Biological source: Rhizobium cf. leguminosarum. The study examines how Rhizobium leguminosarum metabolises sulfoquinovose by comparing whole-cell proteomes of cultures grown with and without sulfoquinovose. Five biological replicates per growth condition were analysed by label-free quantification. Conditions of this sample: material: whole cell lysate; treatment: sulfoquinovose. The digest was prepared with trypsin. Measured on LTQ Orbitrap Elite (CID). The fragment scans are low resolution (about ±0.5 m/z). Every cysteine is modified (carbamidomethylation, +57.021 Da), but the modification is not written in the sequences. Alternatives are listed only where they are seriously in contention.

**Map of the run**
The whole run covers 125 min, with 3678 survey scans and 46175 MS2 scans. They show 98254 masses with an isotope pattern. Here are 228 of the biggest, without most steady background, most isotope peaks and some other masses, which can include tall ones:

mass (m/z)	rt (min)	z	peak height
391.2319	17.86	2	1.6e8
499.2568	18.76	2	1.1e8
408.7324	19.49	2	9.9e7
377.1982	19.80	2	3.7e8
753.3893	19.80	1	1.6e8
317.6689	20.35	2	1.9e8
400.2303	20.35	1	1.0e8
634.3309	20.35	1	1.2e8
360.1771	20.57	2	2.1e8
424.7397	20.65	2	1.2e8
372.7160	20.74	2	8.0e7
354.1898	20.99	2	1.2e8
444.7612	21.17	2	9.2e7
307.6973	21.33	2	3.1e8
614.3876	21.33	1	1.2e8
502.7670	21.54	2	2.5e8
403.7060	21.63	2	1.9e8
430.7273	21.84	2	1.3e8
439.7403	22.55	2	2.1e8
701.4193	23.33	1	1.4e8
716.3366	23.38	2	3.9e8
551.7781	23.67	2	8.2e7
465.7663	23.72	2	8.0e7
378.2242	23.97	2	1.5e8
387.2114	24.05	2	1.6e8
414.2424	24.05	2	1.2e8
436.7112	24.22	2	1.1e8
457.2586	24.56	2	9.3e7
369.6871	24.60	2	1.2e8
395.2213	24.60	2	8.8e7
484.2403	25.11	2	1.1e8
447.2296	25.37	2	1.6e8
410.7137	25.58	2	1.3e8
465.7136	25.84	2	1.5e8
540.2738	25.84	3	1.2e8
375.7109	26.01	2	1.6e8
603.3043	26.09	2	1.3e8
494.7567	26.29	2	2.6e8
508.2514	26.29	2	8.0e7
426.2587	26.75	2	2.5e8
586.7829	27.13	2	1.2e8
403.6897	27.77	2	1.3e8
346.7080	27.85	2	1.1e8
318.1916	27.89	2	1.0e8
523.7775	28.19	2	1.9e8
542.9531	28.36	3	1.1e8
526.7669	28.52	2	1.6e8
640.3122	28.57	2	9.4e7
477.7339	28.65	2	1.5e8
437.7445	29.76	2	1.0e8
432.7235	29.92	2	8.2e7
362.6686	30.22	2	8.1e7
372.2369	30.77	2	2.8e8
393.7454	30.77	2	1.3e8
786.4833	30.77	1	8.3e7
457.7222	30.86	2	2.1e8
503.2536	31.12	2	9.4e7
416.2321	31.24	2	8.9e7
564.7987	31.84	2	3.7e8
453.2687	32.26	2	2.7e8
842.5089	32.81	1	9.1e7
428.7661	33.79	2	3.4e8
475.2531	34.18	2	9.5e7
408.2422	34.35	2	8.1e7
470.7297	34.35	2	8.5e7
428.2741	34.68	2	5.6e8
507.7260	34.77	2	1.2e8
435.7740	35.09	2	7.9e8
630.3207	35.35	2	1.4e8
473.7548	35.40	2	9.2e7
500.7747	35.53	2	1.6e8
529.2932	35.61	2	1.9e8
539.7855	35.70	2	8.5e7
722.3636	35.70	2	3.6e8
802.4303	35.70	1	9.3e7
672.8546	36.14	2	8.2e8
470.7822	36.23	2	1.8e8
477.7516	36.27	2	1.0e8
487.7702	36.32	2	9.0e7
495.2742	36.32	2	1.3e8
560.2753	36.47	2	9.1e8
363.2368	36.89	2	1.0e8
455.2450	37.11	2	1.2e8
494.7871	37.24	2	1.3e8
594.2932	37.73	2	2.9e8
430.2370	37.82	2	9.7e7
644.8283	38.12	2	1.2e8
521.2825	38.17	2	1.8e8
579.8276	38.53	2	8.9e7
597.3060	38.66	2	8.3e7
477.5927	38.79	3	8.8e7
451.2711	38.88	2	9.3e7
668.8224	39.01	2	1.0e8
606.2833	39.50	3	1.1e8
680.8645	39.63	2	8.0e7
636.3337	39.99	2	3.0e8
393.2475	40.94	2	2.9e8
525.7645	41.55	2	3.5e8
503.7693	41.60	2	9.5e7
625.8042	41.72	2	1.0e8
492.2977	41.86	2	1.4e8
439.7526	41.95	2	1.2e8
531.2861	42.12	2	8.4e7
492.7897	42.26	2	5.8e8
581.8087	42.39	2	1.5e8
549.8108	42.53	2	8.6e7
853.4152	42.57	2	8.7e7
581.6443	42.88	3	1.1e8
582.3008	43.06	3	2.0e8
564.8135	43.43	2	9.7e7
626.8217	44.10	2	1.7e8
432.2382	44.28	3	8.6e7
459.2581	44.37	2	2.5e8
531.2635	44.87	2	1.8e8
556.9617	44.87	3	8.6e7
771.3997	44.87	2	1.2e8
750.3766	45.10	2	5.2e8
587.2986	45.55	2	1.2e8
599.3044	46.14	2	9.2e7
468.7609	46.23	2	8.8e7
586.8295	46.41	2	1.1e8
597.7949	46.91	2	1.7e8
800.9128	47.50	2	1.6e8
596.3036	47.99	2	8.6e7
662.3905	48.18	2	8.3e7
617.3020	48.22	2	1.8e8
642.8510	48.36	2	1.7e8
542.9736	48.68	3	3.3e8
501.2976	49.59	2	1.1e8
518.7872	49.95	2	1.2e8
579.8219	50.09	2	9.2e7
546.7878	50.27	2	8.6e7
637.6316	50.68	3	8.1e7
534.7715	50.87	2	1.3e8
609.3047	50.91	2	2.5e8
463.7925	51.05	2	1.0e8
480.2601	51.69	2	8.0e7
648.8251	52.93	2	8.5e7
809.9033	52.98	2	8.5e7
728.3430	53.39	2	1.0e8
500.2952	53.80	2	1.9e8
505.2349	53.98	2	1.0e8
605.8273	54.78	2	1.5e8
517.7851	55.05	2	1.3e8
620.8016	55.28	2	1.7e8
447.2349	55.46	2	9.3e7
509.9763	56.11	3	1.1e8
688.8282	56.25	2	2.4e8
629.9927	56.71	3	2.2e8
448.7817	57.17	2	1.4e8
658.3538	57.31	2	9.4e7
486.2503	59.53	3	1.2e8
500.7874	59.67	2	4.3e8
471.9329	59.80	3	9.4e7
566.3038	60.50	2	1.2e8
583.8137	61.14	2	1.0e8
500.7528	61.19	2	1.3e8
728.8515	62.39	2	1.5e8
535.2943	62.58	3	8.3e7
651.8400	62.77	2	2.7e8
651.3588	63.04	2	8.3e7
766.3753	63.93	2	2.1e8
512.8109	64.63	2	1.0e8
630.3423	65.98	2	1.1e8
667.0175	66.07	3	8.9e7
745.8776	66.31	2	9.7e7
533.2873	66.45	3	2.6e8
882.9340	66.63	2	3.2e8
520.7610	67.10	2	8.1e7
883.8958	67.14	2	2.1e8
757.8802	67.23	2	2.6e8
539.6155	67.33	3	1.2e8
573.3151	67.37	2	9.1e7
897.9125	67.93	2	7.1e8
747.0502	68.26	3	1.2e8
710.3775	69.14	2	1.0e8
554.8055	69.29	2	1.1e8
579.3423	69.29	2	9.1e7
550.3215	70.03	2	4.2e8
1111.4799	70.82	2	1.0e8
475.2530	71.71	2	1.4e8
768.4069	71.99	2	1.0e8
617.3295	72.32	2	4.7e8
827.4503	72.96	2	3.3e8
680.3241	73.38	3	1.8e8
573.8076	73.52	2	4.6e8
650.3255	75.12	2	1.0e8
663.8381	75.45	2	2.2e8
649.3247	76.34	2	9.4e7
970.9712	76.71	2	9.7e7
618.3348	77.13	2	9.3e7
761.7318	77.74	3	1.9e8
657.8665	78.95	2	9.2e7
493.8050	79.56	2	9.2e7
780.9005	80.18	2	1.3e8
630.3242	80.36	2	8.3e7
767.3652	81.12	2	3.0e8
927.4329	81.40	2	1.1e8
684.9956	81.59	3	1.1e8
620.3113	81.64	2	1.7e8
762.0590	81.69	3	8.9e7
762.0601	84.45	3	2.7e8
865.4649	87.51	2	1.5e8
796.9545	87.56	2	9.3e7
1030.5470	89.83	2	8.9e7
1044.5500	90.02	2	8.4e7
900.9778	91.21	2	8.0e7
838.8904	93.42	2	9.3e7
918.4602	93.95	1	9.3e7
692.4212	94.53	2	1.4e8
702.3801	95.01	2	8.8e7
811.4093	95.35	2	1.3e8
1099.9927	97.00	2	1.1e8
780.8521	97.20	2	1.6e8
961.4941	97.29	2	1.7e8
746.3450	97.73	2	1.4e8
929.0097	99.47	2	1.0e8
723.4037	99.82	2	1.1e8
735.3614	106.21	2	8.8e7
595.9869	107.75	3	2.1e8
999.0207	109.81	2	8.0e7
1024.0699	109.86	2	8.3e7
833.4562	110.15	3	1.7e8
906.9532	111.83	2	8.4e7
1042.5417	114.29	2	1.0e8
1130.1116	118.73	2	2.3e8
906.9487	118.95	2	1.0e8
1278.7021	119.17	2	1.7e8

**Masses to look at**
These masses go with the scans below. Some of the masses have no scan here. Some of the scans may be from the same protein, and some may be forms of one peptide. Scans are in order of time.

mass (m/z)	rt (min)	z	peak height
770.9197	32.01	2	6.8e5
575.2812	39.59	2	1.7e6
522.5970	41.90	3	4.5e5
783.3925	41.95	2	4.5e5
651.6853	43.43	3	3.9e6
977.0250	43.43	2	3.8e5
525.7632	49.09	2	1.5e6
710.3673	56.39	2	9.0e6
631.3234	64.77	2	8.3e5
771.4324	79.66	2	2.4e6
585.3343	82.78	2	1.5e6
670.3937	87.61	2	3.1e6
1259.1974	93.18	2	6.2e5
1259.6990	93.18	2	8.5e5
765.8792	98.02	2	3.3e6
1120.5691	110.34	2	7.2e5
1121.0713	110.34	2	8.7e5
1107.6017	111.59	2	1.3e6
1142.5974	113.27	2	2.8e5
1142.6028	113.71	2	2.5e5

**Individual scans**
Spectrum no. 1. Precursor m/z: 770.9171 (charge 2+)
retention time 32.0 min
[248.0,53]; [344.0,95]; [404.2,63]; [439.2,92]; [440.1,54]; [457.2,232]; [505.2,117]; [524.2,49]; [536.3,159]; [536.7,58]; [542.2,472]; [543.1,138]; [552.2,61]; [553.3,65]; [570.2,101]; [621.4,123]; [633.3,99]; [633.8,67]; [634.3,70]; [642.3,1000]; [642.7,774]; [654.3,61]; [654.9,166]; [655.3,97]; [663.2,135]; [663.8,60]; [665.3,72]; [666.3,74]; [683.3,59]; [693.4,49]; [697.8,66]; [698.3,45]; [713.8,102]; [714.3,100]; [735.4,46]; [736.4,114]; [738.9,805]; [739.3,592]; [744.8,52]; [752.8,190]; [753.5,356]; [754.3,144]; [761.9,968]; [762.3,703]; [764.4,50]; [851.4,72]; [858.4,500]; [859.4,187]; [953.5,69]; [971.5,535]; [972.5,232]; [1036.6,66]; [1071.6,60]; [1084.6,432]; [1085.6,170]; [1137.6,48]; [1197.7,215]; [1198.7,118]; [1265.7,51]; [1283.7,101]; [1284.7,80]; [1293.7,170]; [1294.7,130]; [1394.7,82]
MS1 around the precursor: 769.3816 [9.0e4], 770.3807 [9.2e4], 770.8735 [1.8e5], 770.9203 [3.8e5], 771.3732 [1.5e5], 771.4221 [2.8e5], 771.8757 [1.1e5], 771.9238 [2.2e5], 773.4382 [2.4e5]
Labelled peaks:
y4+: 404.2
y5+ +T: 505.2
y8+ +SHE: 858.4
y9+ +L: 971.5
y10+ +I: 1084.6
y11+ +L: 1197.7
y12++ +Q: 663.2
y13++ +T: 713.8
b3+ +NTQ: 344.0
b4+ +L: 457.2
b5+ +I: 570.2
b6+ +L: 683.3
b9+ +SHE: 1036.6
b10+ +T: 1137.6
b12+ +GV: 1293.7
b13+ +T: 1394.7
y9-H2O+: 953.5
y12-H2O++: 654.3
b4-H2O+: 439.2
b5-H2O+: 552.2
b5-NH3+: 553.3
b6-H2O+: 665.3
b6-NH3+: 666.3
a6+: 655.3
a12+: 1265.7
precursor-H2O++: 761.9
y8+ isotope: 859.4
y9+ isotope: 972.5
y10+ isotope: 1085.6
y11+ isotope: 1198.7
b12+ isotope: 1294.7
Putative IDs:
1. NTQLILSHETGVTK (almost certain, 99%)

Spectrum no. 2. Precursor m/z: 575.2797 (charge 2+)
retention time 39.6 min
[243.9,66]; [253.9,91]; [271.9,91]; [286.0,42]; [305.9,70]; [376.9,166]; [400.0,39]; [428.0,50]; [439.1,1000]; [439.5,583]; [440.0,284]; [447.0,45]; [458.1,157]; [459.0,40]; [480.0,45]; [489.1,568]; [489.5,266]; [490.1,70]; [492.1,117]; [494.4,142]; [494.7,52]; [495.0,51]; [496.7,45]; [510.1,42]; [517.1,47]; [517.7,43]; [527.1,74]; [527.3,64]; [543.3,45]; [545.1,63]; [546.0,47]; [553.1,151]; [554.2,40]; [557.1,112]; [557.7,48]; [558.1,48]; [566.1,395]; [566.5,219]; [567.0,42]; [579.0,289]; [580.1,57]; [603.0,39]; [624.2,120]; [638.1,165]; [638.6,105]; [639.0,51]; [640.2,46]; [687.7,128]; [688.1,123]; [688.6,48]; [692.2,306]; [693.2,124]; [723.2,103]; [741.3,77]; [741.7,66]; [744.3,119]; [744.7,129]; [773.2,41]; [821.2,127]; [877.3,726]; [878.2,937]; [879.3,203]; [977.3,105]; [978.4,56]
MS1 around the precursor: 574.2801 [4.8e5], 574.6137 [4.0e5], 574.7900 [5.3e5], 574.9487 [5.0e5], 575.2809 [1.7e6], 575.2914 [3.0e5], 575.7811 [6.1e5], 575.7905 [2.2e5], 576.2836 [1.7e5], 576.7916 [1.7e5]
Labelled peaks:
y2+ +MR: 305.9
y3+ +A: 376.9
y4+ +D: 492.1
y5+ +S: 579.0
y6+ +I: 692.2
y7+ +E: 821.2
y8+ +G: 878.2
y8++: 439.5
y9+ +V: 977.3
y9++: 489.1
b5+: 458.1
b8+ +ISD: 773.2
b3-H2O+: 253.9
b6-H2O+: 553.1
b7-H2O+: 640.2
precursor-H2O++: 566.1
b5+ isotope: 459.0
b6-H2O+ isotope: 554.2
y5+ isotope: 580.1
y6+ isotope: 693.2
y8+ isotope: 879.3
y9+ isotope: 978.4
Putative IDs:
1. ATVGEISDAMR (almost certain, 99%)

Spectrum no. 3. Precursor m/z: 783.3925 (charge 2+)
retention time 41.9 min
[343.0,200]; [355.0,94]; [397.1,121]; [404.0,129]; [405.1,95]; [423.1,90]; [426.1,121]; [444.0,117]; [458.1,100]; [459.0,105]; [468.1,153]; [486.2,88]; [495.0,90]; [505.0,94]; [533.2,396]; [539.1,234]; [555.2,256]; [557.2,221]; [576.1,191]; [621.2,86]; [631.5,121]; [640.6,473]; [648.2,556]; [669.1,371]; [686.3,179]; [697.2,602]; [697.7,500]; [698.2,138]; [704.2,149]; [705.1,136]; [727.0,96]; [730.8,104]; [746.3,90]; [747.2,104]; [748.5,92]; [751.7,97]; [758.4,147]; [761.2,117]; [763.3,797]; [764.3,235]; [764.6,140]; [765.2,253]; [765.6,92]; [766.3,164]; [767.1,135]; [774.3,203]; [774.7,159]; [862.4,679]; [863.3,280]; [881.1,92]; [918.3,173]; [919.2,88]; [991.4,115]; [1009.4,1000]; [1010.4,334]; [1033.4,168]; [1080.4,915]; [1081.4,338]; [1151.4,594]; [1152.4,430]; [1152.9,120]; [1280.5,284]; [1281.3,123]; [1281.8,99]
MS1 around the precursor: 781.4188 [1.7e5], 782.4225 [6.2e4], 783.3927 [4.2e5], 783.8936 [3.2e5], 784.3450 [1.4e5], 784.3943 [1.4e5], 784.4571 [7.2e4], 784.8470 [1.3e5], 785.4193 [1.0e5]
Labelled peaks:
y3+ +TRK: 404.0
y4+ +E: 533.2
y5+ +D: 648.2
y6+ +D: 763.3
y7+ +V: 862.4
y8+ +F: 1009.4
y9+ +A: 1080.4
y10+ +A: 1151.4
y10++: 576.1
y11+ +E: 1280.5
y11++: 640.6
y12++ +I: 697.2
b5+: 486.2
b6+ +A: 557.2
b7+ +F: 704.2
b9+ +VD: 918.3
b10+ +D: 1033.4
y6-NH3+: 746.3
b4-H2O+: 397.1
b5-H2O+: 468.1
b6-H2O+: 539.1
b7-H2O+: 686.3
a5+: 458.1
precursor-H2O++: 774.3
y6+ isotope: 764.3
y7+ isotope: 863.3
b9+ isotope: 919.2
y8+ isotope: 1010.4
y9+ isotope: 1081.4
y10+ isotope: 1152.4
y11+ isotope: 1281.3
Putative IDs:
1. TAIEAAFVDDETRK (almost certain, 99%)

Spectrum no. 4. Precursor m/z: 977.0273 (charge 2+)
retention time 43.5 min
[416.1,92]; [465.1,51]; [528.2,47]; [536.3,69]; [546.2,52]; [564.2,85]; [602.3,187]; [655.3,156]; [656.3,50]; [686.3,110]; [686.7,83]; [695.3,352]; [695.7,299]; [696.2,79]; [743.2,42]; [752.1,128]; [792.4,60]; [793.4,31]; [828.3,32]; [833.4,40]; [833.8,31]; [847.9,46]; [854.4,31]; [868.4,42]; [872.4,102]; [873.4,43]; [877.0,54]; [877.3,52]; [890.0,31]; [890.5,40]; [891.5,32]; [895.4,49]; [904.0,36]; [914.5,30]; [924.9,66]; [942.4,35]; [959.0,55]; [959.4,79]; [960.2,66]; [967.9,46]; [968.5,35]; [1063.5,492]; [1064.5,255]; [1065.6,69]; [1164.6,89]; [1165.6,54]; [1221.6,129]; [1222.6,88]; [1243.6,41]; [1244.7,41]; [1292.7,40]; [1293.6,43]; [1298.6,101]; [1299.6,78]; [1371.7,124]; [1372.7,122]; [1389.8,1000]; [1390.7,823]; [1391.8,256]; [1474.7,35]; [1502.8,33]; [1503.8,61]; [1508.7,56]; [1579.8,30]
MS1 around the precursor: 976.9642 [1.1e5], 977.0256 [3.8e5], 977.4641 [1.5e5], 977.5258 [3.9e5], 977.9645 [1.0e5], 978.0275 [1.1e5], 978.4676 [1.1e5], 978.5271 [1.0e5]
Labelled peaks:
y6+: 655.3
y7+ +H: 792.4
y10+ +PSS: 1063.5
y11+ +T: 1164.6
y12+ +G: 1221.6
y13+ +A: 1292.7
y14+ +P: 1389.8
y14++: 695.3
y15+ +L: 1502.8
y15++: 752.1
y16++ +Y: 833.4
y17++ +S: 877.0
b5+: 564.2
b9+: 890.5
b13+: 1298.6
b15+ +PI: 1508.7
b16+ +A: 1579.8
y12-H2O++: 602.3
y14-H2O+: 1371.7
y14-H2O++: 686.3
b5-H2O+: 546.2
b9-H2O+: 872.4
a5+: 536.3
y6+ isotope: 656.3
y7+ isotope: 793.4
b9-H2O+ isotope: 873.4
y10+ isotope: 1064.5
y11+ isotope: 1165.6
y12+ isotope: 1222.6
b13+ isotope: 1299.6
y14-H2O+ isotope: 1372.7
y14+ isotope: 1390.7
Putative IDs:
1. VTSYLPAGTPSSHPIAQVK (almost certain, 99%)

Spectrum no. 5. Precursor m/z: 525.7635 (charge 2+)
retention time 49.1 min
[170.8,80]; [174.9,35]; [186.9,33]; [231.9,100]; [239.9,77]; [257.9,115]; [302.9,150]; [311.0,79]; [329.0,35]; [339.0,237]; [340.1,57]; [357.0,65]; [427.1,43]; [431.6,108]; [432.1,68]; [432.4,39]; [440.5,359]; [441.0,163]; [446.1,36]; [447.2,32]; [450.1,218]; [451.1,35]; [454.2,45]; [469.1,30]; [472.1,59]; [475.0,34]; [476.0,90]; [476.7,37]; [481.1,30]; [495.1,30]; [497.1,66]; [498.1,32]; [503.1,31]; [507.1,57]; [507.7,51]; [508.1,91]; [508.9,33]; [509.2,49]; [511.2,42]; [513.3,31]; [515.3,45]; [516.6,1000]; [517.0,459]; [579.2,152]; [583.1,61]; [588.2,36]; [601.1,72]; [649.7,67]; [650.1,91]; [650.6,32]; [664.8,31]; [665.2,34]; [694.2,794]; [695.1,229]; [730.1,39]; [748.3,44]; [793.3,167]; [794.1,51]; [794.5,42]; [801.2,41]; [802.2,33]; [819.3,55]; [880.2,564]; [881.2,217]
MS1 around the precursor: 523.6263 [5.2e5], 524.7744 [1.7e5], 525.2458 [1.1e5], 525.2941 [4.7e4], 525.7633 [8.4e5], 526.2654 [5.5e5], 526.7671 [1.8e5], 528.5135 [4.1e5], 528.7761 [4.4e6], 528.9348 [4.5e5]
Labelled peaks:
y1+ +R: 174.9
y2+ +G: 231.9
y3+ +A: 302.9
y4+ +F: 450.1
y5+ +E: 579.2
y6+ +D: 694.2
y7+ +V: 793.3
y8+ +S: 880.2
y8++: 440.5
b2+ +GL: 170.8
b3+ +S: 257.9
b4+ +V: 357.0
b5+ +D: 472.1
b6+ +E: 601.1
b7+ +F: 748.3
b8+ +A: 819.3
y8-H2O++: 431.6
b3-H2O+: 239.9
b4-H2O+: 339.0
b6-H2O+: 583.1
b7-H2O+: 730.1
b8-H2O+: 801.2
a4+: 329.0
precursor-H2O++: 516.6
y4+ isotope: 451.1
y6+ isotope: 695.1
y7+ isotope: 794.1
y8+ isotope: 881.2
Putative IDs:
1. GLSVDEFAGR (almost certain, 99%)

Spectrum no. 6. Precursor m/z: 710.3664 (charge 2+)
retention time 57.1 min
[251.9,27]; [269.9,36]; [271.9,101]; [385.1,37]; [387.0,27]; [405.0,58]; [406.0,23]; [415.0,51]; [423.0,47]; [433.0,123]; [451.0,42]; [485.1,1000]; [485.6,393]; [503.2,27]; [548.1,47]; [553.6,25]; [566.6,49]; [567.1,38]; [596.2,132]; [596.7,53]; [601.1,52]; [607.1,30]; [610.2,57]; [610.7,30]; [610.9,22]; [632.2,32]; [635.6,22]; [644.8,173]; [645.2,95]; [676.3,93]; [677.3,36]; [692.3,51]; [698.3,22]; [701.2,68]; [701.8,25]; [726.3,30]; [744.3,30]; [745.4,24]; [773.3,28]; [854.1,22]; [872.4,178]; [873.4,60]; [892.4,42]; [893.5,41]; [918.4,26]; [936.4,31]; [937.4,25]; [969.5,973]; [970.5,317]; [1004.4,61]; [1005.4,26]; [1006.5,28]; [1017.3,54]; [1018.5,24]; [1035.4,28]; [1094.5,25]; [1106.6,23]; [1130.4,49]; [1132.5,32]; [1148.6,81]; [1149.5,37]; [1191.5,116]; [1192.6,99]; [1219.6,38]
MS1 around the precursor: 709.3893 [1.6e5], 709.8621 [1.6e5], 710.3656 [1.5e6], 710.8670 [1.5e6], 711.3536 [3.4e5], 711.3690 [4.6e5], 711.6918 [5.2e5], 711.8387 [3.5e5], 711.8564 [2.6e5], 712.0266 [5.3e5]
Labelled peaks:
y2+ +PR: 271.9
y3+ +I: 385.1
y5+ +QY: 676.3
y7+ +PV: 872.4
y8+ +P: 969.5
y8++: 485.1
y9+ +Y: 1132.5
y10+ +S: 1219.6
y10++: 610.2
b4+: 451.0
b6+ +PP: 645.2
b7+ +V: 744.3
b9+ +QY: 1035.4
b10+ +I: 1148.6
b4-H2O+: 433.0
b7-H2O+: 726.3
b9-H2O+: 1017.3
b10-H2O+: 1130.4
a4+: 423.0
y5+ isotope: 677.3
y7+ isotope: 873.4
y8+ isotope: 970.5
b9-H2O+ isotope: 1018.5
b10+ isotope: 1149.5
Putative IDs:
1. EASYPPVQYIPR (almost certain, 99%)

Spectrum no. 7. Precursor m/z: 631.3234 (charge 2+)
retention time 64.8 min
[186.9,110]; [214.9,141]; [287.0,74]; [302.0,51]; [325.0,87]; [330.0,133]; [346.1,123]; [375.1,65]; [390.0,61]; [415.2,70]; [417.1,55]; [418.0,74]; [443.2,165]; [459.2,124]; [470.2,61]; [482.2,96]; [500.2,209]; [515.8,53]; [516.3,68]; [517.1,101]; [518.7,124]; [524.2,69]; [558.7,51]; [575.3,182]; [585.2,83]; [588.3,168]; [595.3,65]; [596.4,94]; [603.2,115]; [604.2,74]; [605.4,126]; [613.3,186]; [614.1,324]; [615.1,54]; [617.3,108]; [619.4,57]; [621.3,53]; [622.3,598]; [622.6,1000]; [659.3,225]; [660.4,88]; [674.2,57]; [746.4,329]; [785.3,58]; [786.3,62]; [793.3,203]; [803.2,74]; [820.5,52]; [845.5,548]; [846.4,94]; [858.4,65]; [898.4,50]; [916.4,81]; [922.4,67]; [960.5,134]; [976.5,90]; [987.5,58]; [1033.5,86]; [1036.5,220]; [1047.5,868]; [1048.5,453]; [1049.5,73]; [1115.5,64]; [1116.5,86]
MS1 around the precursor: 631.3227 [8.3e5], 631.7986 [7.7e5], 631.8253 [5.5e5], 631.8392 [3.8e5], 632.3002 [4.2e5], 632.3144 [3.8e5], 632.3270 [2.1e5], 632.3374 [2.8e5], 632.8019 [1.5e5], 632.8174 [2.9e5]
Labelled peaks:
y3+ +AQK: 346.1
y4+ +L: 459.2
y5+ +E: 588.3
y6+ +A: 659.3
y7+ +W: 845.5
y8+ +D: 960.5
y9+ +S: 1047.5
y9++: 524.2
b3+ +TLS: 302.0
b4+ +D: 417.1
b5+ +W: 603.2
b6+ +A: 674.2
b7+ +E: 803.2
b8+ +L: 916.4
b9+ +A: 987.5
b10+ +Q: 1115.5
b5-H2O+: 585.2
b7-H2O+: 785.3
b7-NH3+: 786.3
b8-H2O+: 898.4
a5+: 575.3
precursor-H2O++: 622.6
y6+ isotope: 660.4
y7+ isotope: 846.4
y9+ isotope: 1048.5
Putative IDs:
1. TLSDWAELAQK (almost certain, 99%)

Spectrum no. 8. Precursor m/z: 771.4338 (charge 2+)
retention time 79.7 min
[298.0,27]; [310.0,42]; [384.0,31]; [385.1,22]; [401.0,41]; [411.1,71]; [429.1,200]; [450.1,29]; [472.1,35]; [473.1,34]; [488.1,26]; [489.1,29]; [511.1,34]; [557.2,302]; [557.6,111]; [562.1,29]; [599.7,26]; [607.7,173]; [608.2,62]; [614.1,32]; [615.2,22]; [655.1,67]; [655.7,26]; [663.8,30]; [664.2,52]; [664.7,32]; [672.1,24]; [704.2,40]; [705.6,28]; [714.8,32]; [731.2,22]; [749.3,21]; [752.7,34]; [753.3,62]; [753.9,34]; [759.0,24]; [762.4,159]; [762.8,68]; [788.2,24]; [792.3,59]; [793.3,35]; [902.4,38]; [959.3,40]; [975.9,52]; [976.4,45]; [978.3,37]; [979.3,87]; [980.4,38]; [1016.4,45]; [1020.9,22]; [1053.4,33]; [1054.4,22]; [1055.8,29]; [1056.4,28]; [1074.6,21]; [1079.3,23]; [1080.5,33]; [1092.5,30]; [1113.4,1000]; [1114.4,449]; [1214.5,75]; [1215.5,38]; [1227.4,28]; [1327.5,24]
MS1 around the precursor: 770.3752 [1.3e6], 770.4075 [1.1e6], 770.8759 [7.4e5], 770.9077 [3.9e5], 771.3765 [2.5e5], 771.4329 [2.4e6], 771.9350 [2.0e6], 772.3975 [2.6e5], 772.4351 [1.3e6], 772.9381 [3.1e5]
Labelled peaks:
y4+: 450.1
y8+: 902.4
y9+ +G: 959.3
y10+ +G: 1016.4
y11+ +P: 1113.4
y11++: 557.2
y12+ +T: 1214.5
y12++: 607.7
y13+ +L: 1327.5
y13++: 664.2
y14++ +T: 714.8
b4+: 429.1
b10+: 979.3
b11+ +I: 1092.5
b3-H2O+: 310.0
b4-H2O+: 411.1
precursor-H2O++: 762.4
b10+ isotope: 980.4
y11+ isotope: 1114.4
y12+ isotope: 1215.5
Putative IDs:
1. ITLTPGGPELIATMK (about even, 50%)
2. ITLTPGGPELLATMK (about even, 50%)
Leucine and isoleucine cannot be told apart here.

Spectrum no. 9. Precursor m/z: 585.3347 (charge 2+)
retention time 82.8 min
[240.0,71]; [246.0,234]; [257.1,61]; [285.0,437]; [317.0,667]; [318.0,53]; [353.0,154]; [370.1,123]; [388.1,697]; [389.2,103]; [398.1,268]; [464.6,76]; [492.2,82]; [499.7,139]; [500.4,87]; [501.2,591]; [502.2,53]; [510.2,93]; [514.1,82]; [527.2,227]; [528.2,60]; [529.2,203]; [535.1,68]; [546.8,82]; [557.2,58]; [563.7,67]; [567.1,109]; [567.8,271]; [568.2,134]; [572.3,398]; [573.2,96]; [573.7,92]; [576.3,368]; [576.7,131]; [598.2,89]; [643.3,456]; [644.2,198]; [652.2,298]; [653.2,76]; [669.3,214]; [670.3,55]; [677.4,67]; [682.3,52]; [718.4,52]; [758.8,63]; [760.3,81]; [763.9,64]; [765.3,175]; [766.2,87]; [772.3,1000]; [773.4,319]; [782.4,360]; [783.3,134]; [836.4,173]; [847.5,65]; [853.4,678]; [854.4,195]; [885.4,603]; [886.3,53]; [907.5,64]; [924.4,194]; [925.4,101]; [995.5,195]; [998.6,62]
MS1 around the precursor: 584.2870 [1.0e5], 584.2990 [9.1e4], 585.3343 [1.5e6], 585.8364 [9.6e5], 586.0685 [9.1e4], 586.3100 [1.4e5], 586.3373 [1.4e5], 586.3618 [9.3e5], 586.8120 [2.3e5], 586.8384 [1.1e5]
Labelled peaks:
y2+ +AR: 246.0
y3+ +A: 317.0
y4+ +A: 388.1
y5+ +I: 501.2
y6+ +A: 572.3
y7+ +A: 643.3
y8+ +E: 772.3
y9+ +L: 885.4
y10+ +L: 998.6
y10++: 499.7
b3+ +GNL: 285.0
b4+ +L: 398.1
b5+ +E: 527.2
b6+ +A: 598.2
b7+ +A: 669.3
b8+ +I: 782.4
b9+ +A: 853.4
b10+ +A: 924.4
b11+ +A: 995.5
b5-NH3+: 510.2
b7-NH3+: 652.2
b8-NH3+: 765.3
b9-NH3+: 836.4
b10-NH3+: 907.5
a3+: 257.1
y4-H2O+ or a4+: 370.1
precursor-H2O++: 576.3
y4+ isotope: 389.2
y5+ isotope: 502.2
b5+ isotope: 528.2
y6+ isotope: 573.2
y7+ isotope: 644.2
b7-NH3+ isotope: 653.2
b7+ isotope: 670.3
b8-NH3+ isotope: 766.2
y8+ isotope: 773.4
b8+ isotope: 783.3
b9+ isotope: 854.4
y9+ isotope: 886.3
b10+ isotope: 925.4
Putative IDs:
1. GNLLEAAIAAAR (almost certain, 99%)

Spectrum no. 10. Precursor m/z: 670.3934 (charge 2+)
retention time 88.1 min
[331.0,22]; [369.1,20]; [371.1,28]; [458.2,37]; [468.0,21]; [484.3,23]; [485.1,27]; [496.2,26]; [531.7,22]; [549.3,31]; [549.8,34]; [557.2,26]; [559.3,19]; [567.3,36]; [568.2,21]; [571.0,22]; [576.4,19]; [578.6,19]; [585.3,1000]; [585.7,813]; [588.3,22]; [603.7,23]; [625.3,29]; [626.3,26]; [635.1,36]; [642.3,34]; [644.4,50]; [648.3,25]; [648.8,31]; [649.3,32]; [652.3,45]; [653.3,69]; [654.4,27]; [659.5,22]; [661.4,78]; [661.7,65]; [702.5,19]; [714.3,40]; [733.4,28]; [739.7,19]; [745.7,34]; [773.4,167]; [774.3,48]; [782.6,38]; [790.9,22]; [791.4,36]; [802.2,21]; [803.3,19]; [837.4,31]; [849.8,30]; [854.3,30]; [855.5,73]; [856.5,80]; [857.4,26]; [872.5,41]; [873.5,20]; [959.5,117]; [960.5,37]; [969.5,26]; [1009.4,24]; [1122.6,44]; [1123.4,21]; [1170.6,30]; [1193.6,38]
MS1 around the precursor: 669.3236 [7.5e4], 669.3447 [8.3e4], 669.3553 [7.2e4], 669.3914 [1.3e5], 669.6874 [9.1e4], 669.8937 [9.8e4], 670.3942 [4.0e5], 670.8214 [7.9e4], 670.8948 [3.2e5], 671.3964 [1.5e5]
Labelled peaks:
y5+: 559.3
y7+ +VD: 773.4
y8+ +V: 872.5
y9+ +S: 959.5
y11++ +PI: 585.3
b6+: 567.3
b11+: 1122.6
b12+ +A: 1193.6
y8-NH3+: 855.5
b6-H2O+: 549.3
b7-H2O+: 648.3
y7+ isotope: 774.3
y8+ isotope: 873.5
y9+ isotope: 960.5
b11+ isotope: 1123.4
Putative IDs:
1. GLPISVVDEVIAK (more likely than not, 65%)
2. GLPLSVVDEVIAK (less likely, 30%)
Leucine and isoleucine cannot be told apart here.

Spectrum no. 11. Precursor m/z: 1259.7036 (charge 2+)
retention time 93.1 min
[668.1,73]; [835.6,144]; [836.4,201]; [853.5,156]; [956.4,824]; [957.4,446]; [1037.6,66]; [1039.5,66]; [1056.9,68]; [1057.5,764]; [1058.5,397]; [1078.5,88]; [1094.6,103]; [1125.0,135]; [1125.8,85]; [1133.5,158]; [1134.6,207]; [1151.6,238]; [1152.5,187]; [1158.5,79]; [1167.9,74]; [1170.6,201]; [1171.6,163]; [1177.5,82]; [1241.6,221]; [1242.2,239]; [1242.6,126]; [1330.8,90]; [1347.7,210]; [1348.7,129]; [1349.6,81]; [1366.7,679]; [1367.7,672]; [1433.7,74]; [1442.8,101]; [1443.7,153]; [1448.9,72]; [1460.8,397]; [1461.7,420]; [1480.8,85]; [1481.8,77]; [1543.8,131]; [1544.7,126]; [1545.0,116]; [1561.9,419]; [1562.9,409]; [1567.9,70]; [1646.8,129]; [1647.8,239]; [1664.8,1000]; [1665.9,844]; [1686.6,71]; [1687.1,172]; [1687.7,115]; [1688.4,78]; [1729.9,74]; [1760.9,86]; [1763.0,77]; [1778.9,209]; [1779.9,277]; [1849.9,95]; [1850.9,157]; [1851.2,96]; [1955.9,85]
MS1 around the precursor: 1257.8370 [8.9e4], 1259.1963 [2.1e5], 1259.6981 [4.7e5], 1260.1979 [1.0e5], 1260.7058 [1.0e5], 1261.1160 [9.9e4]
Labelled peaks:
y9+: 956.4
y10+ +T: 1057.5
y11+ +L: 1170.6
y13+ +PV: 1366.7
y14+ +N: 1480.8
y15+ +S: 1567.9
y16+ +P: 1664.8
y17+ +N: 1778.9
y18+ +A: 1849.9
b9+: 853.5
b11+ +PS: 1037.6
b12+ +N: 1151.6
b14+ +PV: 1347.7
b15+ +L: 1460.8
b16+ +T: 1561.9
y10-H2O+: 1039.5
y16-H2O+: 1646.8
y16-NH3+: 1647.8
y17-H2O+: 1760.9
b9-H2O+: 835.6
b9-NH3+: 836.4
b12-H2O+: 1133.5
b12-NH3+: 1134.6
b14-NH3+: 1330.8
b15-H2O+: 1442.8
b15-NH3+: 1443.7
b16-H2O+: 1543.8
y9+ isotope: 957.4
y10+ isotope: 1058.5
b12+ isotope: 1152.5
y11+ isotope: 1171.6
y13+ isotope: 1367.7
b15+ isotope: 1461.7
y14+ isotope: 1481.8
b16-H2O+ isotope: 1544.7
b16+ isotope: 1562.9
y16+ isotope: 1665.9
y17+ isotope: 1779.9
Putative IDs:
1. ALVATLVANPSNPVLTPEIAEQAAK at M+1 (highly likely, 90%)

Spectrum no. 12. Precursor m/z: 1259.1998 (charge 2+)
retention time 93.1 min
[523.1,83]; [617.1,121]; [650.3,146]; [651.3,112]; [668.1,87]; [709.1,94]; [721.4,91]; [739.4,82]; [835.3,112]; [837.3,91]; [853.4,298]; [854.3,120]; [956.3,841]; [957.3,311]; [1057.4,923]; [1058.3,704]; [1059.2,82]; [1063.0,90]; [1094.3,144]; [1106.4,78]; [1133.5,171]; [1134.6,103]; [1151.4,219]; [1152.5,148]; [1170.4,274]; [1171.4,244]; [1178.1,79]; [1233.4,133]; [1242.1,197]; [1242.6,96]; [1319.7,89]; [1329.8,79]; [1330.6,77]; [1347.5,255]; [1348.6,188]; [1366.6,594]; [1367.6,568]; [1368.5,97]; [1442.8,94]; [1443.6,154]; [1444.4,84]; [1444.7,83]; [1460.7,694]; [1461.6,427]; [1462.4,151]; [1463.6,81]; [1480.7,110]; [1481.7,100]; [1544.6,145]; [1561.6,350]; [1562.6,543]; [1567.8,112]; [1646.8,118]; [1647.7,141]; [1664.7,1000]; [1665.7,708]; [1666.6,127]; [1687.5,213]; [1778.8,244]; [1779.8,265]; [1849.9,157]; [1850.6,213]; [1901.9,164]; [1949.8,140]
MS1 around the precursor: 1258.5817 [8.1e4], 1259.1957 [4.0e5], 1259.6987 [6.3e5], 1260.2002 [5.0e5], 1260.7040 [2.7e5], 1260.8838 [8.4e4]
Labelled peaks:
y6+: 617.1
y9+ +PEI: 956.3
y10+ +T: 1057.4
y11+ +L: 1170.4
y13+ +PV: 1366.6
y14+ +N: 1480.7
y16+ +PS: 1664.7
y17+ +N: 1778.8
y18+ +A: 1849.9
b7+: 668.1
b8+ +A: 739.4
b9+ +N: 853.4
b12+ +PSN: 1151.4
b14+ +PV: 1347.5
b15+ +L: 1460.7
b16+ +T: 1561.6
y16-NH3+: 1647.7
b7-H2O+: 650.3
b8-H2O+: 721.4
b9-H2O+: 835.3
b12-H2O+: 1133.5
b15-NH3+: 1443.6
b16-NH3+: 1544.6
b9+ isotope: 854.3
y9+ isotope: 957.3
y10+ isotope: 1058.3
b12-H2O+ isotope: 1134.6
y11+ isotope: 1171.4
y13+ isotope: 1367.6
b15+ isotope: 1461.6
y14+ isotope: 1481.7
y16+ isotope: 1665.7
y17+ isotope: 1779.8
Putative IDs:
1. ALVATLVANPSNPVLTPEIAEQAAK (highly likely, 90%)

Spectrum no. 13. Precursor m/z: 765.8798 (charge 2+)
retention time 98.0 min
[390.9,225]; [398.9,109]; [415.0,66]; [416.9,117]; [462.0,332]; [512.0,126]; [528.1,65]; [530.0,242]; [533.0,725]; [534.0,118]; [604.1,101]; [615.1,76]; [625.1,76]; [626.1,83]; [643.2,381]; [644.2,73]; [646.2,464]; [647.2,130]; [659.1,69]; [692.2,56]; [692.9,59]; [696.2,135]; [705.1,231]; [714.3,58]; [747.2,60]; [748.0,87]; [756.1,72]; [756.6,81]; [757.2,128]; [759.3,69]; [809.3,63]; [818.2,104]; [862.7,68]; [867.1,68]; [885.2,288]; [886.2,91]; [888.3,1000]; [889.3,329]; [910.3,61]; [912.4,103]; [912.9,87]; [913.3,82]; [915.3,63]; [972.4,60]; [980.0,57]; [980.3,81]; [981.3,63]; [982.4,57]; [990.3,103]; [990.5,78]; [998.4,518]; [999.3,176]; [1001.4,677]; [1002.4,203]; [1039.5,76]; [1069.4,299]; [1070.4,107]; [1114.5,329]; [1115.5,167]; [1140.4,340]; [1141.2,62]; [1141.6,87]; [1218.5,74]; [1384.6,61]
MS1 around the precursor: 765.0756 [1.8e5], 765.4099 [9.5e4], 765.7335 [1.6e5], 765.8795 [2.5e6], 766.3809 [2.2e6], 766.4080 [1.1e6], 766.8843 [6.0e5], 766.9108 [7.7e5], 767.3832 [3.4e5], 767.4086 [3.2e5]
Labelled peaks:
y3+ +DEK: 390.9
y4+ +A: 462.0
y5+ +A: 533.0
y6+ +L: 646.2
y7+ +I: 759.3
y8+ +E: 888.3
y9+ +I: 1001.4
y10+ +L: 1114.5
b4+: 416.9
b5+ +L: 530.0
b6+ +I: 643.2
b8+ +EI: 885.2
b9+ +L: 998.4
b10+ +A: 1069.4
b11+ +A: 1140.4
b13+ +DE: 1384.6
b4-H2O+: 398.9
b5-H2O+: 512.0
b6-H2O+: 625.1
b6-NH3+: 626.1
b8-H2O+: 867.1
b9-H2O+: 980.3
a6+: 615.1
precursor-H2O++: 756.6
y5+ isotope: 534.0
b6+ isotope: 644.2
y6+ isotope: 647.2
b8+ isotope: 886.2
y8+ isotope: 889.3
b9+ isotope: 999.3
y9+ isotope: 1002.4
b10+ isotope: 1070.4
y10+ isotope: 1115.5
b11+ isotope: 1141.2
Putative IDs:
1. DDGELIEILAADEK (almost certain, 99%)

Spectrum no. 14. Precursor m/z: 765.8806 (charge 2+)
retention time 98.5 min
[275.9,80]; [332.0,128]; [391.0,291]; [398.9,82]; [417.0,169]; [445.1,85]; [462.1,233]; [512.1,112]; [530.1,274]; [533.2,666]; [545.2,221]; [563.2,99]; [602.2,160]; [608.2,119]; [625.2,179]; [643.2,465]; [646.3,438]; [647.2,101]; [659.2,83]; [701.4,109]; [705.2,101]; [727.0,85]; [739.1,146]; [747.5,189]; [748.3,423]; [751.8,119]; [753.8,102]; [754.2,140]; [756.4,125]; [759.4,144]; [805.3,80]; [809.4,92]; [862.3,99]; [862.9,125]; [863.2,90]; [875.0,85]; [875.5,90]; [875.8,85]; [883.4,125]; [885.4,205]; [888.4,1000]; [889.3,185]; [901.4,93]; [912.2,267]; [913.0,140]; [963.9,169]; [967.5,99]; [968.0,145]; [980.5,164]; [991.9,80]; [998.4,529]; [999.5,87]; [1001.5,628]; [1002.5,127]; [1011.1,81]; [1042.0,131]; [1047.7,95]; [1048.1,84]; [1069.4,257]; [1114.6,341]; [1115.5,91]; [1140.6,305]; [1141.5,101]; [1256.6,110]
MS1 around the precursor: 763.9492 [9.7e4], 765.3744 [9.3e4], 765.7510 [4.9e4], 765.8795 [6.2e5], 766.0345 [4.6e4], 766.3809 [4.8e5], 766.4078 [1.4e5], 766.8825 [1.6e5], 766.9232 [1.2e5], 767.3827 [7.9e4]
Same precursor as scan 13. Shared peaks include scan 13's y3+, y4+, y5+, y6+, y7+, y8+, y9+ and y10+.
Labelled peaks:
y3+ +DEK: 391.0
y4+ +A: 462.1
y5+ +A: 533.2
y6+ +L: 646.3
y7+ +I: 759.4
y8+ +E: 888.4
y9+ +I: 1001.5
y10+ +L: 1114.6
b4+: 417.0
b5+ +L: 530.1
b6+ +I: 643.2
b8+ +EI: 885.4
b9+ +L: 998.4
b10+ +A: 1069.4
b11+ +A: 1140.6
b5-H2O+: 512.1
b6-H2O+: 625.2
b7-H2O+: 754.2
y4-NH3+ or y8++: 445.1
y6+ isotope: 647.2
y8+ isotope: 889.3
b9+ isotope: 999.5
y9+ isotope: 1002.5
y10+ isotope: 1115.5
b11+ isotope: 1141.5
Putative IDs:
1. DDGELIEILAADEK (almost certain, 99%)

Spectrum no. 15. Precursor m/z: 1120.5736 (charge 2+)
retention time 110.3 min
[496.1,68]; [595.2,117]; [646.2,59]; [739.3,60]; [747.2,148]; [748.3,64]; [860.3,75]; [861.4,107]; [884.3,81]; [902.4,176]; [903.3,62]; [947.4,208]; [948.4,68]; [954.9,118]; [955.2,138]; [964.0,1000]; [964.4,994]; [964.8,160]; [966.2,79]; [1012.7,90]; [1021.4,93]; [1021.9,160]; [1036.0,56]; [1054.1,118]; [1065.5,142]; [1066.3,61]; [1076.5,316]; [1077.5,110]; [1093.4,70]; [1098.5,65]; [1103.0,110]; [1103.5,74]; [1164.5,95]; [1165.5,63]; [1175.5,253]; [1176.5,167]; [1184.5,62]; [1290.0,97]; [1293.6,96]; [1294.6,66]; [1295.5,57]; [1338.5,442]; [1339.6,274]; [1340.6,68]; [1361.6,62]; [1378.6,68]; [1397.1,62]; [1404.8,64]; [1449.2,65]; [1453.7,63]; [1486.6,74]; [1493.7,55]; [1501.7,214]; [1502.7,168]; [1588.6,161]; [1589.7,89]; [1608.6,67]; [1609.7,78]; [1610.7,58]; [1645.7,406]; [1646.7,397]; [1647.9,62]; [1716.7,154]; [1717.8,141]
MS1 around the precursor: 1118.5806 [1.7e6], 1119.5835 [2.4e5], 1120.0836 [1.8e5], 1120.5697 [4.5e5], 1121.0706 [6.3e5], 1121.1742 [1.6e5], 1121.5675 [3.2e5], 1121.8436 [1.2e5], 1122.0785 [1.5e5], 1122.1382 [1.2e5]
Labelled peaks:
y6+: 646.2
y7+ +T: 747.2
y8+ +L: 860.3
y9+ +S: 947.4
y10+ +E: 1076.5
y11+ +V: 1175.5
y12+ +Y: 1338.5
y13+ +Y: 1501.7
y14+ +S: 1588.6
y15+ +G: 1645.7
y16+ +A: 1716.7
y18++ +PL: 964.0
y19++ +D: 1021.9
b6+: 595.2
b8+ +GS: 739.3
b9+ +Y: 902.4
b10+ +Y: 1065.5
b11+ +V: 1164.5
b12+ +E: 1293.6
b14+ +SL: 1493.7
y18-H2O++: 954.9
b9-H2O+: 884.3
a5+: 496.1
y7+ isotope: 748.3
b9+ isotope: 903.3
y9+ isotope: 948.4
b10+ isotope: 1066.3
y10+ isotope: 1077.5
b11+ isotope: 1165.5
y11+ isotope: 1176.5
b12+ isotope: 1294.6
y12+ isotope: 1339.6
y13+ isotope: 1502.7
y14+ isotope: 1589.7
y15+ isotope: 1646.7
y16+ isotope: 1717.8
Putative IDs:
1. VVDPLAGSYYVESLTAELADK (almost certain, 99%)

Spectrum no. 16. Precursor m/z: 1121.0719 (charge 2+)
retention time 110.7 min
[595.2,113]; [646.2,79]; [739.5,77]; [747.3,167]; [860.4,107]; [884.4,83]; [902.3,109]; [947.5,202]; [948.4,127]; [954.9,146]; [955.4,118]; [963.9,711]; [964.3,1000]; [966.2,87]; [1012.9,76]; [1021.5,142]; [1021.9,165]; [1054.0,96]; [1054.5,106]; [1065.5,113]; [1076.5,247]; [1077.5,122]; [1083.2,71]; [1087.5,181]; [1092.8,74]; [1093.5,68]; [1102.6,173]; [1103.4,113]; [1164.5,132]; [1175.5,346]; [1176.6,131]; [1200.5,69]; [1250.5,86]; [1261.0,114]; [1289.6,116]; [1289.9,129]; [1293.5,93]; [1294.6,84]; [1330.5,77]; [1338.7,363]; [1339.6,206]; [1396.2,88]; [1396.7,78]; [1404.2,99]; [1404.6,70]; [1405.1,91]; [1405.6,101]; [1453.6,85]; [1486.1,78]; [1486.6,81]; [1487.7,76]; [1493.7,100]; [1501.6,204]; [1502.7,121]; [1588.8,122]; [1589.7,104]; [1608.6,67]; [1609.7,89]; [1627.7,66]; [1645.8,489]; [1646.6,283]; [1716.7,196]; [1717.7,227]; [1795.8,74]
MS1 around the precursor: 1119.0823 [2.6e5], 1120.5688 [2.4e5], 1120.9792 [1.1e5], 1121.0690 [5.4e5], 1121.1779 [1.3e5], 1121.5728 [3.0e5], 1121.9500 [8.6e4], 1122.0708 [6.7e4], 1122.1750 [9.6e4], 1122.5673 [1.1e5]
Labelled peaks:
y6+: 646.2
y7+ +T: 747.3
y8+ +L: 860.4
y9+ +S: 947.5
y10+ +E: 1076.5
y11+ +V: 1175.5
y12+ +Y: 1338.7
y13+ +Y: 1501.6
y14+ +S: 1588.8
y15+ +G: 1645.8
y16+ +A: 1716.7
y18++ +PL: 964.3
y19++ +D: 1021.9
b6+: 595.2
b8+ +GS: 739.5
b9+ +Y: 902.3
b10+ +Y: 1065.5
b11+ +V: 1164.5
b12+ +E: 1293.5
b14+ +SL: 1493.7
y15-H2O+: 1627.7
b9-H2O+: 884.4
y9+ isotope: 948.4
y10+ isotope: 1077.5
y11+ isotope: 1176.6
b12+ isotope: 1294.6
y12+ isotope: 1339.6
y13+ isotope: 1502.7
y14+ isotope: 1589.7
y15+ isotope: 1646.6
y16+ isotope: 1717.7
Putative IDs:
1. VVDPLAGSYYVESLTAELADK at M+1 (almost certain, 99%)

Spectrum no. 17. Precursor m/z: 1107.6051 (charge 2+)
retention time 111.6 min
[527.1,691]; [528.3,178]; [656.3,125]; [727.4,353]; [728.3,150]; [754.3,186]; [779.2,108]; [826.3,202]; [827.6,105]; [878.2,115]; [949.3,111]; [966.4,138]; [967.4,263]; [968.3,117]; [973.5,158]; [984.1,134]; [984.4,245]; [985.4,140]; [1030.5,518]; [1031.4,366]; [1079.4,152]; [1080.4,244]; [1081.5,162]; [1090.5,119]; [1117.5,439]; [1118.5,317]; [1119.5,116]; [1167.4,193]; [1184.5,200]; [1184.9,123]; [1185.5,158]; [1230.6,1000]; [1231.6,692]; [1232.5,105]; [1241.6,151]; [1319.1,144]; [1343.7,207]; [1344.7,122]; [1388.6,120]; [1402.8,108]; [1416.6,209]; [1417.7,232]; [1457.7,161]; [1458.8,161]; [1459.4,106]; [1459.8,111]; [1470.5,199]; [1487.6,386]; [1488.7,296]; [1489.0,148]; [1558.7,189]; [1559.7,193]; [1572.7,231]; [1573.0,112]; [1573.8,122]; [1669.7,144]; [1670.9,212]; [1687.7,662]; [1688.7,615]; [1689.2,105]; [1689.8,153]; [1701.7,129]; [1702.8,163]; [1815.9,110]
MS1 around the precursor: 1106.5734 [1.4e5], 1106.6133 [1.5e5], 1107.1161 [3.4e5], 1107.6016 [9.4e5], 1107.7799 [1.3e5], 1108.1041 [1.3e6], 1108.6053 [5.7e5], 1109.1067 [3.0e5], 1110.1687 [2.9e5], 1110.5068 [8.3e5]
Labelled peaks:
y5+: 527.1
y6+ +E: 656.3
y7+ +A: 727.4
y8+ +V: 826.3
y9+ +F: 973.5
y10+ +G: 1030.5
y11+ +S: 1117.5
y12+ +L: 1230.6
y13+ +I: 1343.7
y15+ +GG: 1457.7
y16+ +D: 1572.7
y17+ +E: 1701.7
b10+: 984.4
b12+ +LS: 1184.5
b13+ +G: 1241.6
b14+ +F: 1388.6
b15+ +V: 1487.6
b16+ +A: 1558.7
b17+ +E: 1687.7
b10-H2O+: 966.4
b10-NH3+: 967.4
b11-H2O+: 1079.4
b11-NH3+: 1080.4
b12-NH3+: 1167.4
b17-H2O+: 1669.7
y5+ isotope: 528.3
y7+ isotope: 728.3
b10-NH3+ isotope: 968.3
b10+ isotope: 985.4
y10+ isotope: 1031.4
b11-NH3+ isotope: 1081.5
y11+ isotope: 1118.5
y12+ isotope: 1231.6
y13+ isotope: 1344.7
y15+ isotope: 1458.8
b15+ isotope: 1488.7
b16+ isotope: 1559.7
b17+ isotope: 1688.7
y17+ isotope: 1702.8
Putative IDs:
1. ANTLLEDGGILSGFVAEPILGK (almost certain, 99%)

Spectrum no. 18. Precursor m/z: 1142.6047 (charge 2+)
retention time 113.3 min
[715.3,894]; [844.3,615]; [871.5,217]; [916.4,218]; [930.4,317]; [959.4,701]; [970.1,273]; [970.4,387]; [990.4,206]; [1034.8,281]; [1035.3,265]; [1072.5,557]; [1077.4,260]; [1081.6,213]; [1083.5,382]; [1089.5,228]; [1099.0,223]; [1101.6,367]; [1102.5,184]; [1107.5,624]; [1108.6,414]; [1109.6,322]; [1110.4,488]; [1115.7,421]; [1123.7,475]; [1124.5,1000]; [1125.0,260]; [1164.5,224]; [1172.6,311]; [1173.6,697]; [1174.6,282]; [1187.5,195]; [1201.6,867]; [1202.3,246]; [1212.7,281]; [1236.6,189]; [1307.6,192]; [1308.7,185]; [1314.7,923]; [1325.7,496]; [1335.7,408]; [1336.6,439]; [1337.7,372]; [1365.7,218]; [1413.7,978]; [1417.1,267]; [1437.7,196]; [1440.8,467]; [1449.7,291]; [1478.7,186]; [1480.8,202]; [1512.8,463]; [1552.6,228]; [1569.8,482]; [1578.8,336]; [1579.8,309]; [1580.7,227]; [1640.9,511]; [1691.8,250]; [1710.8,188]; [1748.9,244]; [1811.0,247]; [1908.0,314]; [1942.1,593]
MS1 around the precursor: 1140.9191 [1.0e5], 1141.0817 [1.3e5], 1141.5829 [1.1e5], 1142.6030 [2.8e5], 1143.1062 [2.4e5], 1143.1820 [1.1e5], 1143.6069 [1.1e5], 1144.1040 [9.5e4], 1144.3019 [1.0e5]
Labelled peaks:
y6+: 715.3
y7+ +E: 844.3
y8+ +D: 959.4
y9+ +I: 1072.5
y10+ +E: 1201.6
y11+ +L: 1314.7
y12+ +V: 1413.7
y13+ +V: 1512.8
y15+ +GA: 1640.9
y17+ +GL: 1811.0
y18++ +Q: 970.1
b9+: 871.5
b10+ +V: 970.4
b11+ +L: 1083.5
b12+ +E: 1212.7
b13+ +I: 1325.7
b14+ +D: 1440.8
b15+ +E: 1569.8
b18+ +PFQ: 1942.1
b13-H2O+: 1307.6
Putative IDs:
1. TMLQGLGAVVLEIDEPFQPAR (almost certain, 99%)

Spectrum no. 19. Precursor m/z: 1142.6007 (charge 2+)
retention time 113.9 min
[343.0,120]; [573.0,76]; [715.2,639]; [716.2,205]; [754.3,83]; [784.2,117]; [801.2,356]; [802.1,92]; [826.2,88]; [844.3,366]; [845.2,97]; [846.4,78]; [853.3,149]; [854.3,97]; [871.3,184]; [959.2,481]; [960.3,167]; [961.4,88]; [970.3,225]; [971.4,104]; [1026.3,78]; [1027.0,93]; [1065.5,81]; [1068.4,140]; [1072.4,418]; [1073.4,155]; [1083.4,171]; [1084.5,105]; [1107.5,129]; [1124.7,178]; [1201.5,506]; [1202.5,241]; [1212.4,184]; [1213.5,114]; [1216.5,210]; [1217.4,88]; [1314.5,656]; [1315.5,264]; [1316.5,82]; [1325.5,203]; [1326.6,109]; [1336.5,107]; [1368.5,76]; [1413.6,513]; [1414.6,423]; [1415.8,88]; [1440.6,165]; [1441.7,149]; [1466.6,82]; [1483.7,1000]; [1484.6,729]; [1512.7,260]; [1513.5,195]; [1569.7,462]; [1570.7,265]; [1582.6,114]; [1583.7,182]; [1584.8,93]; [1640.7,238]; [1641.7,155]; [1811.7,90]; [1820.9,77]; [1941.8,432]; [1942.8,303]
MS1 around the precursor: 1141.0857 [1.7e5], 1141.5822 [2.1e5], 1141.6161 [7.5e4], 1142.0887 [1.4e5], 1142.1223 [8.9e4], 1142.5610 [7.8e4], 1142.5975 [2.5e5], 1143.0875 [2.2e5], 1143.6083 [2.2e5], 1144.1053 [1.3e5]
The same precursor as scan 18. Shared peaks include scan 18's y7+, y8+, y9+, y10+, y11+, y12+, y13+ and y15+.
Labelled peaks:
y3+ +PAR: 343.0
y6+ +PFQ: 715.2
y7+ +E: 844.3
y8+ +D: 959.2
y9+ +I: 1072.4
y10+ +E: 1201.5
y11+ +L: 1314.5
y12+ +V: 1413.6
y13+ +V: 1512.7
y14+ +A: 1583.7
y15+ +G: 1640.7
y19++: 1026.3
b9+: 871.3
b10+ +V: 970.3
b11+ +L: 1083.4
b12+ +E: 1212.4
b13+ +I: 1325.5
b14+ +D: 1440.6
b15+ +E: 1569.7
b18+ +PFQ: 1941.8
b8-H2O+: 754.3
b9-H2O+: 853.3
b11-H2O+: 1065.5
y6+ isotope: 716.2
y7+ isotope: 845.2
y8+ isotope: 960.3
b10+ isotope: 971.4
y9+ isotope: 1073.4
b11+ isotope: 1084.5
y10+ isotope: 1202.5
b12+ isotope: 1213.5
y11+ isotope: 1315.5
b13+ isotope: 1326.6
y12+ isotope: 1414.6
b14+ isotope: 1441.7
y13+ isotope: 1513.5
b15+ isotope: 1570.7
y14+ isotope: 1584.8
y15+ isotope: 1641.7
b18+ isotope: 1942.8
Putative IDs:
1. TMLQGLGAVVLEIDEPFQPAR (almost certain, 99%)

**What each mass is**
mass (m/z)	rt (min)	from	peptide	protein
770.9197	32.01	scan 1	NTQLILSHETGVTK	Methylmalonyl-CoA mutase (A0A7M3DIP4)
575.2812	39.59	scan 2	ATVGEISDAMR	Methylmalonyl-CoA mutase (A0A7M3DIP4)
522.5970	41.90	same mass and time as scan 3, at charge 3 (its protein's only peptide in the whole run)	TAIEAAFVDDETRK	Adenine deaminase (A0A179BTC6) (rests on one peptide)
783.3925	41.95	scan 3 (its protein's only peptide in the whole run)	TAIEAAFVDDETRK	Adenine deaminase (A0A179BTC6) (rests on one peptide)
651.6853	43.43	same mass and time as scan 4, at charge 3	VTSYLPAGTPSSHPIAQVK	ureE
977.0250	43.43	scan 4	VTSYLPAGTPSSHPIAQVK	ureE
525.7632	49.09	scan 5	GLSVDEFAGR	Methylmalonyl-CoA mutase (A0A7M3DIP4)
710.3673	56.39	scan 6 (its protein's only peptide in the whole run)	EASYPPVQYIPR	DUF427 domain-containing protein (A0A154I9C3) (rests on one peptide)
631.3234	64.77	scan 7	TLSDWAELAQK	Methylmalonyl-CoA mutase (A0A7M3DIP4)
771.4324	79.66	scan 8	ITLTPGGPELIATMK (I or L uncertain)	Phosphoserine phosphatase (A0A179BFN3)
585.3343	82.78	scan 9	GNLLEAAIAAAR	Methylmalonyl-CoA mutase (A0A7M3DIP4)
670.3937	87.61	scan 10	GLPISVVDEVIAK (I or L uncertain)	Phosphoserine phosphatase (A0A179BFN3)
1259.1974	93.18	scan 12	ALVATLVANPSNPVLTPEIAEQAAK	Phosphoserine phosphatase (A0A179BFN3)
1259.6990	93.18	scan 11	ALVATLVANPSNPVLTPEIAEQAAK at M+1	Phosphoserine phosphatase (A0A179BFN3)
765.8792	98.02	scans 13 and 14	DDGELIEILAADEK	ureE
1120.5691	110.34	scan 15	VVDPLAGSYYVESLTAELADK	Methylmalonyl-CoA mutase (A0A7M3DIP4)
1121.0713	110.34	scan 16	VVDPLAGSYYVESLTAELADK at M+1	Methylmalonyl-CoA mutase (A0A7M3DIP4)
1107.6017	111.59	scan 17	ANTLLEDGGILSGFVAEPILGK	Phosphoserine phosphatase (A0A179BFN3)
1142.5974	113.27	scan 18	TMLQGLGAVVLEIDEPFQPAR	ureE
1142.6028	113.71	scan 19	TMLQGLGAVVLEIDEPFQPAR	ureE

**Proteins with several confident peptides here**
- Scans 1, 2, 5, 7, 9, 15 and 16: 6 peptides of Methylmalonyl-CoA mutase (ELH90_37265, A0A7M3DIP4, Rhizobium leguminosarum). These scans cover residues 5-15, 262-271, 373-407, 512-523 and 526-536 of its 712 residues.
- Scans 4, 13, 14, 18 and 19: 3 peptides of Urease accessory protein UreE (ureE, Q8RPX9, Rhizobium leguminosarum). These scans cover residues 4-22, 62-75 and 118-138 of its 198 residues.
- Scans 8, 10, 11, 12 and 17: 4 peptides of Phosphoserine phosphatase (A4U53_29515, A0A179BFN3, Rhizobium leguminosarum). These scans cover residues 2-26, 137-149, 151-165 and 196-217 of its 296 residues.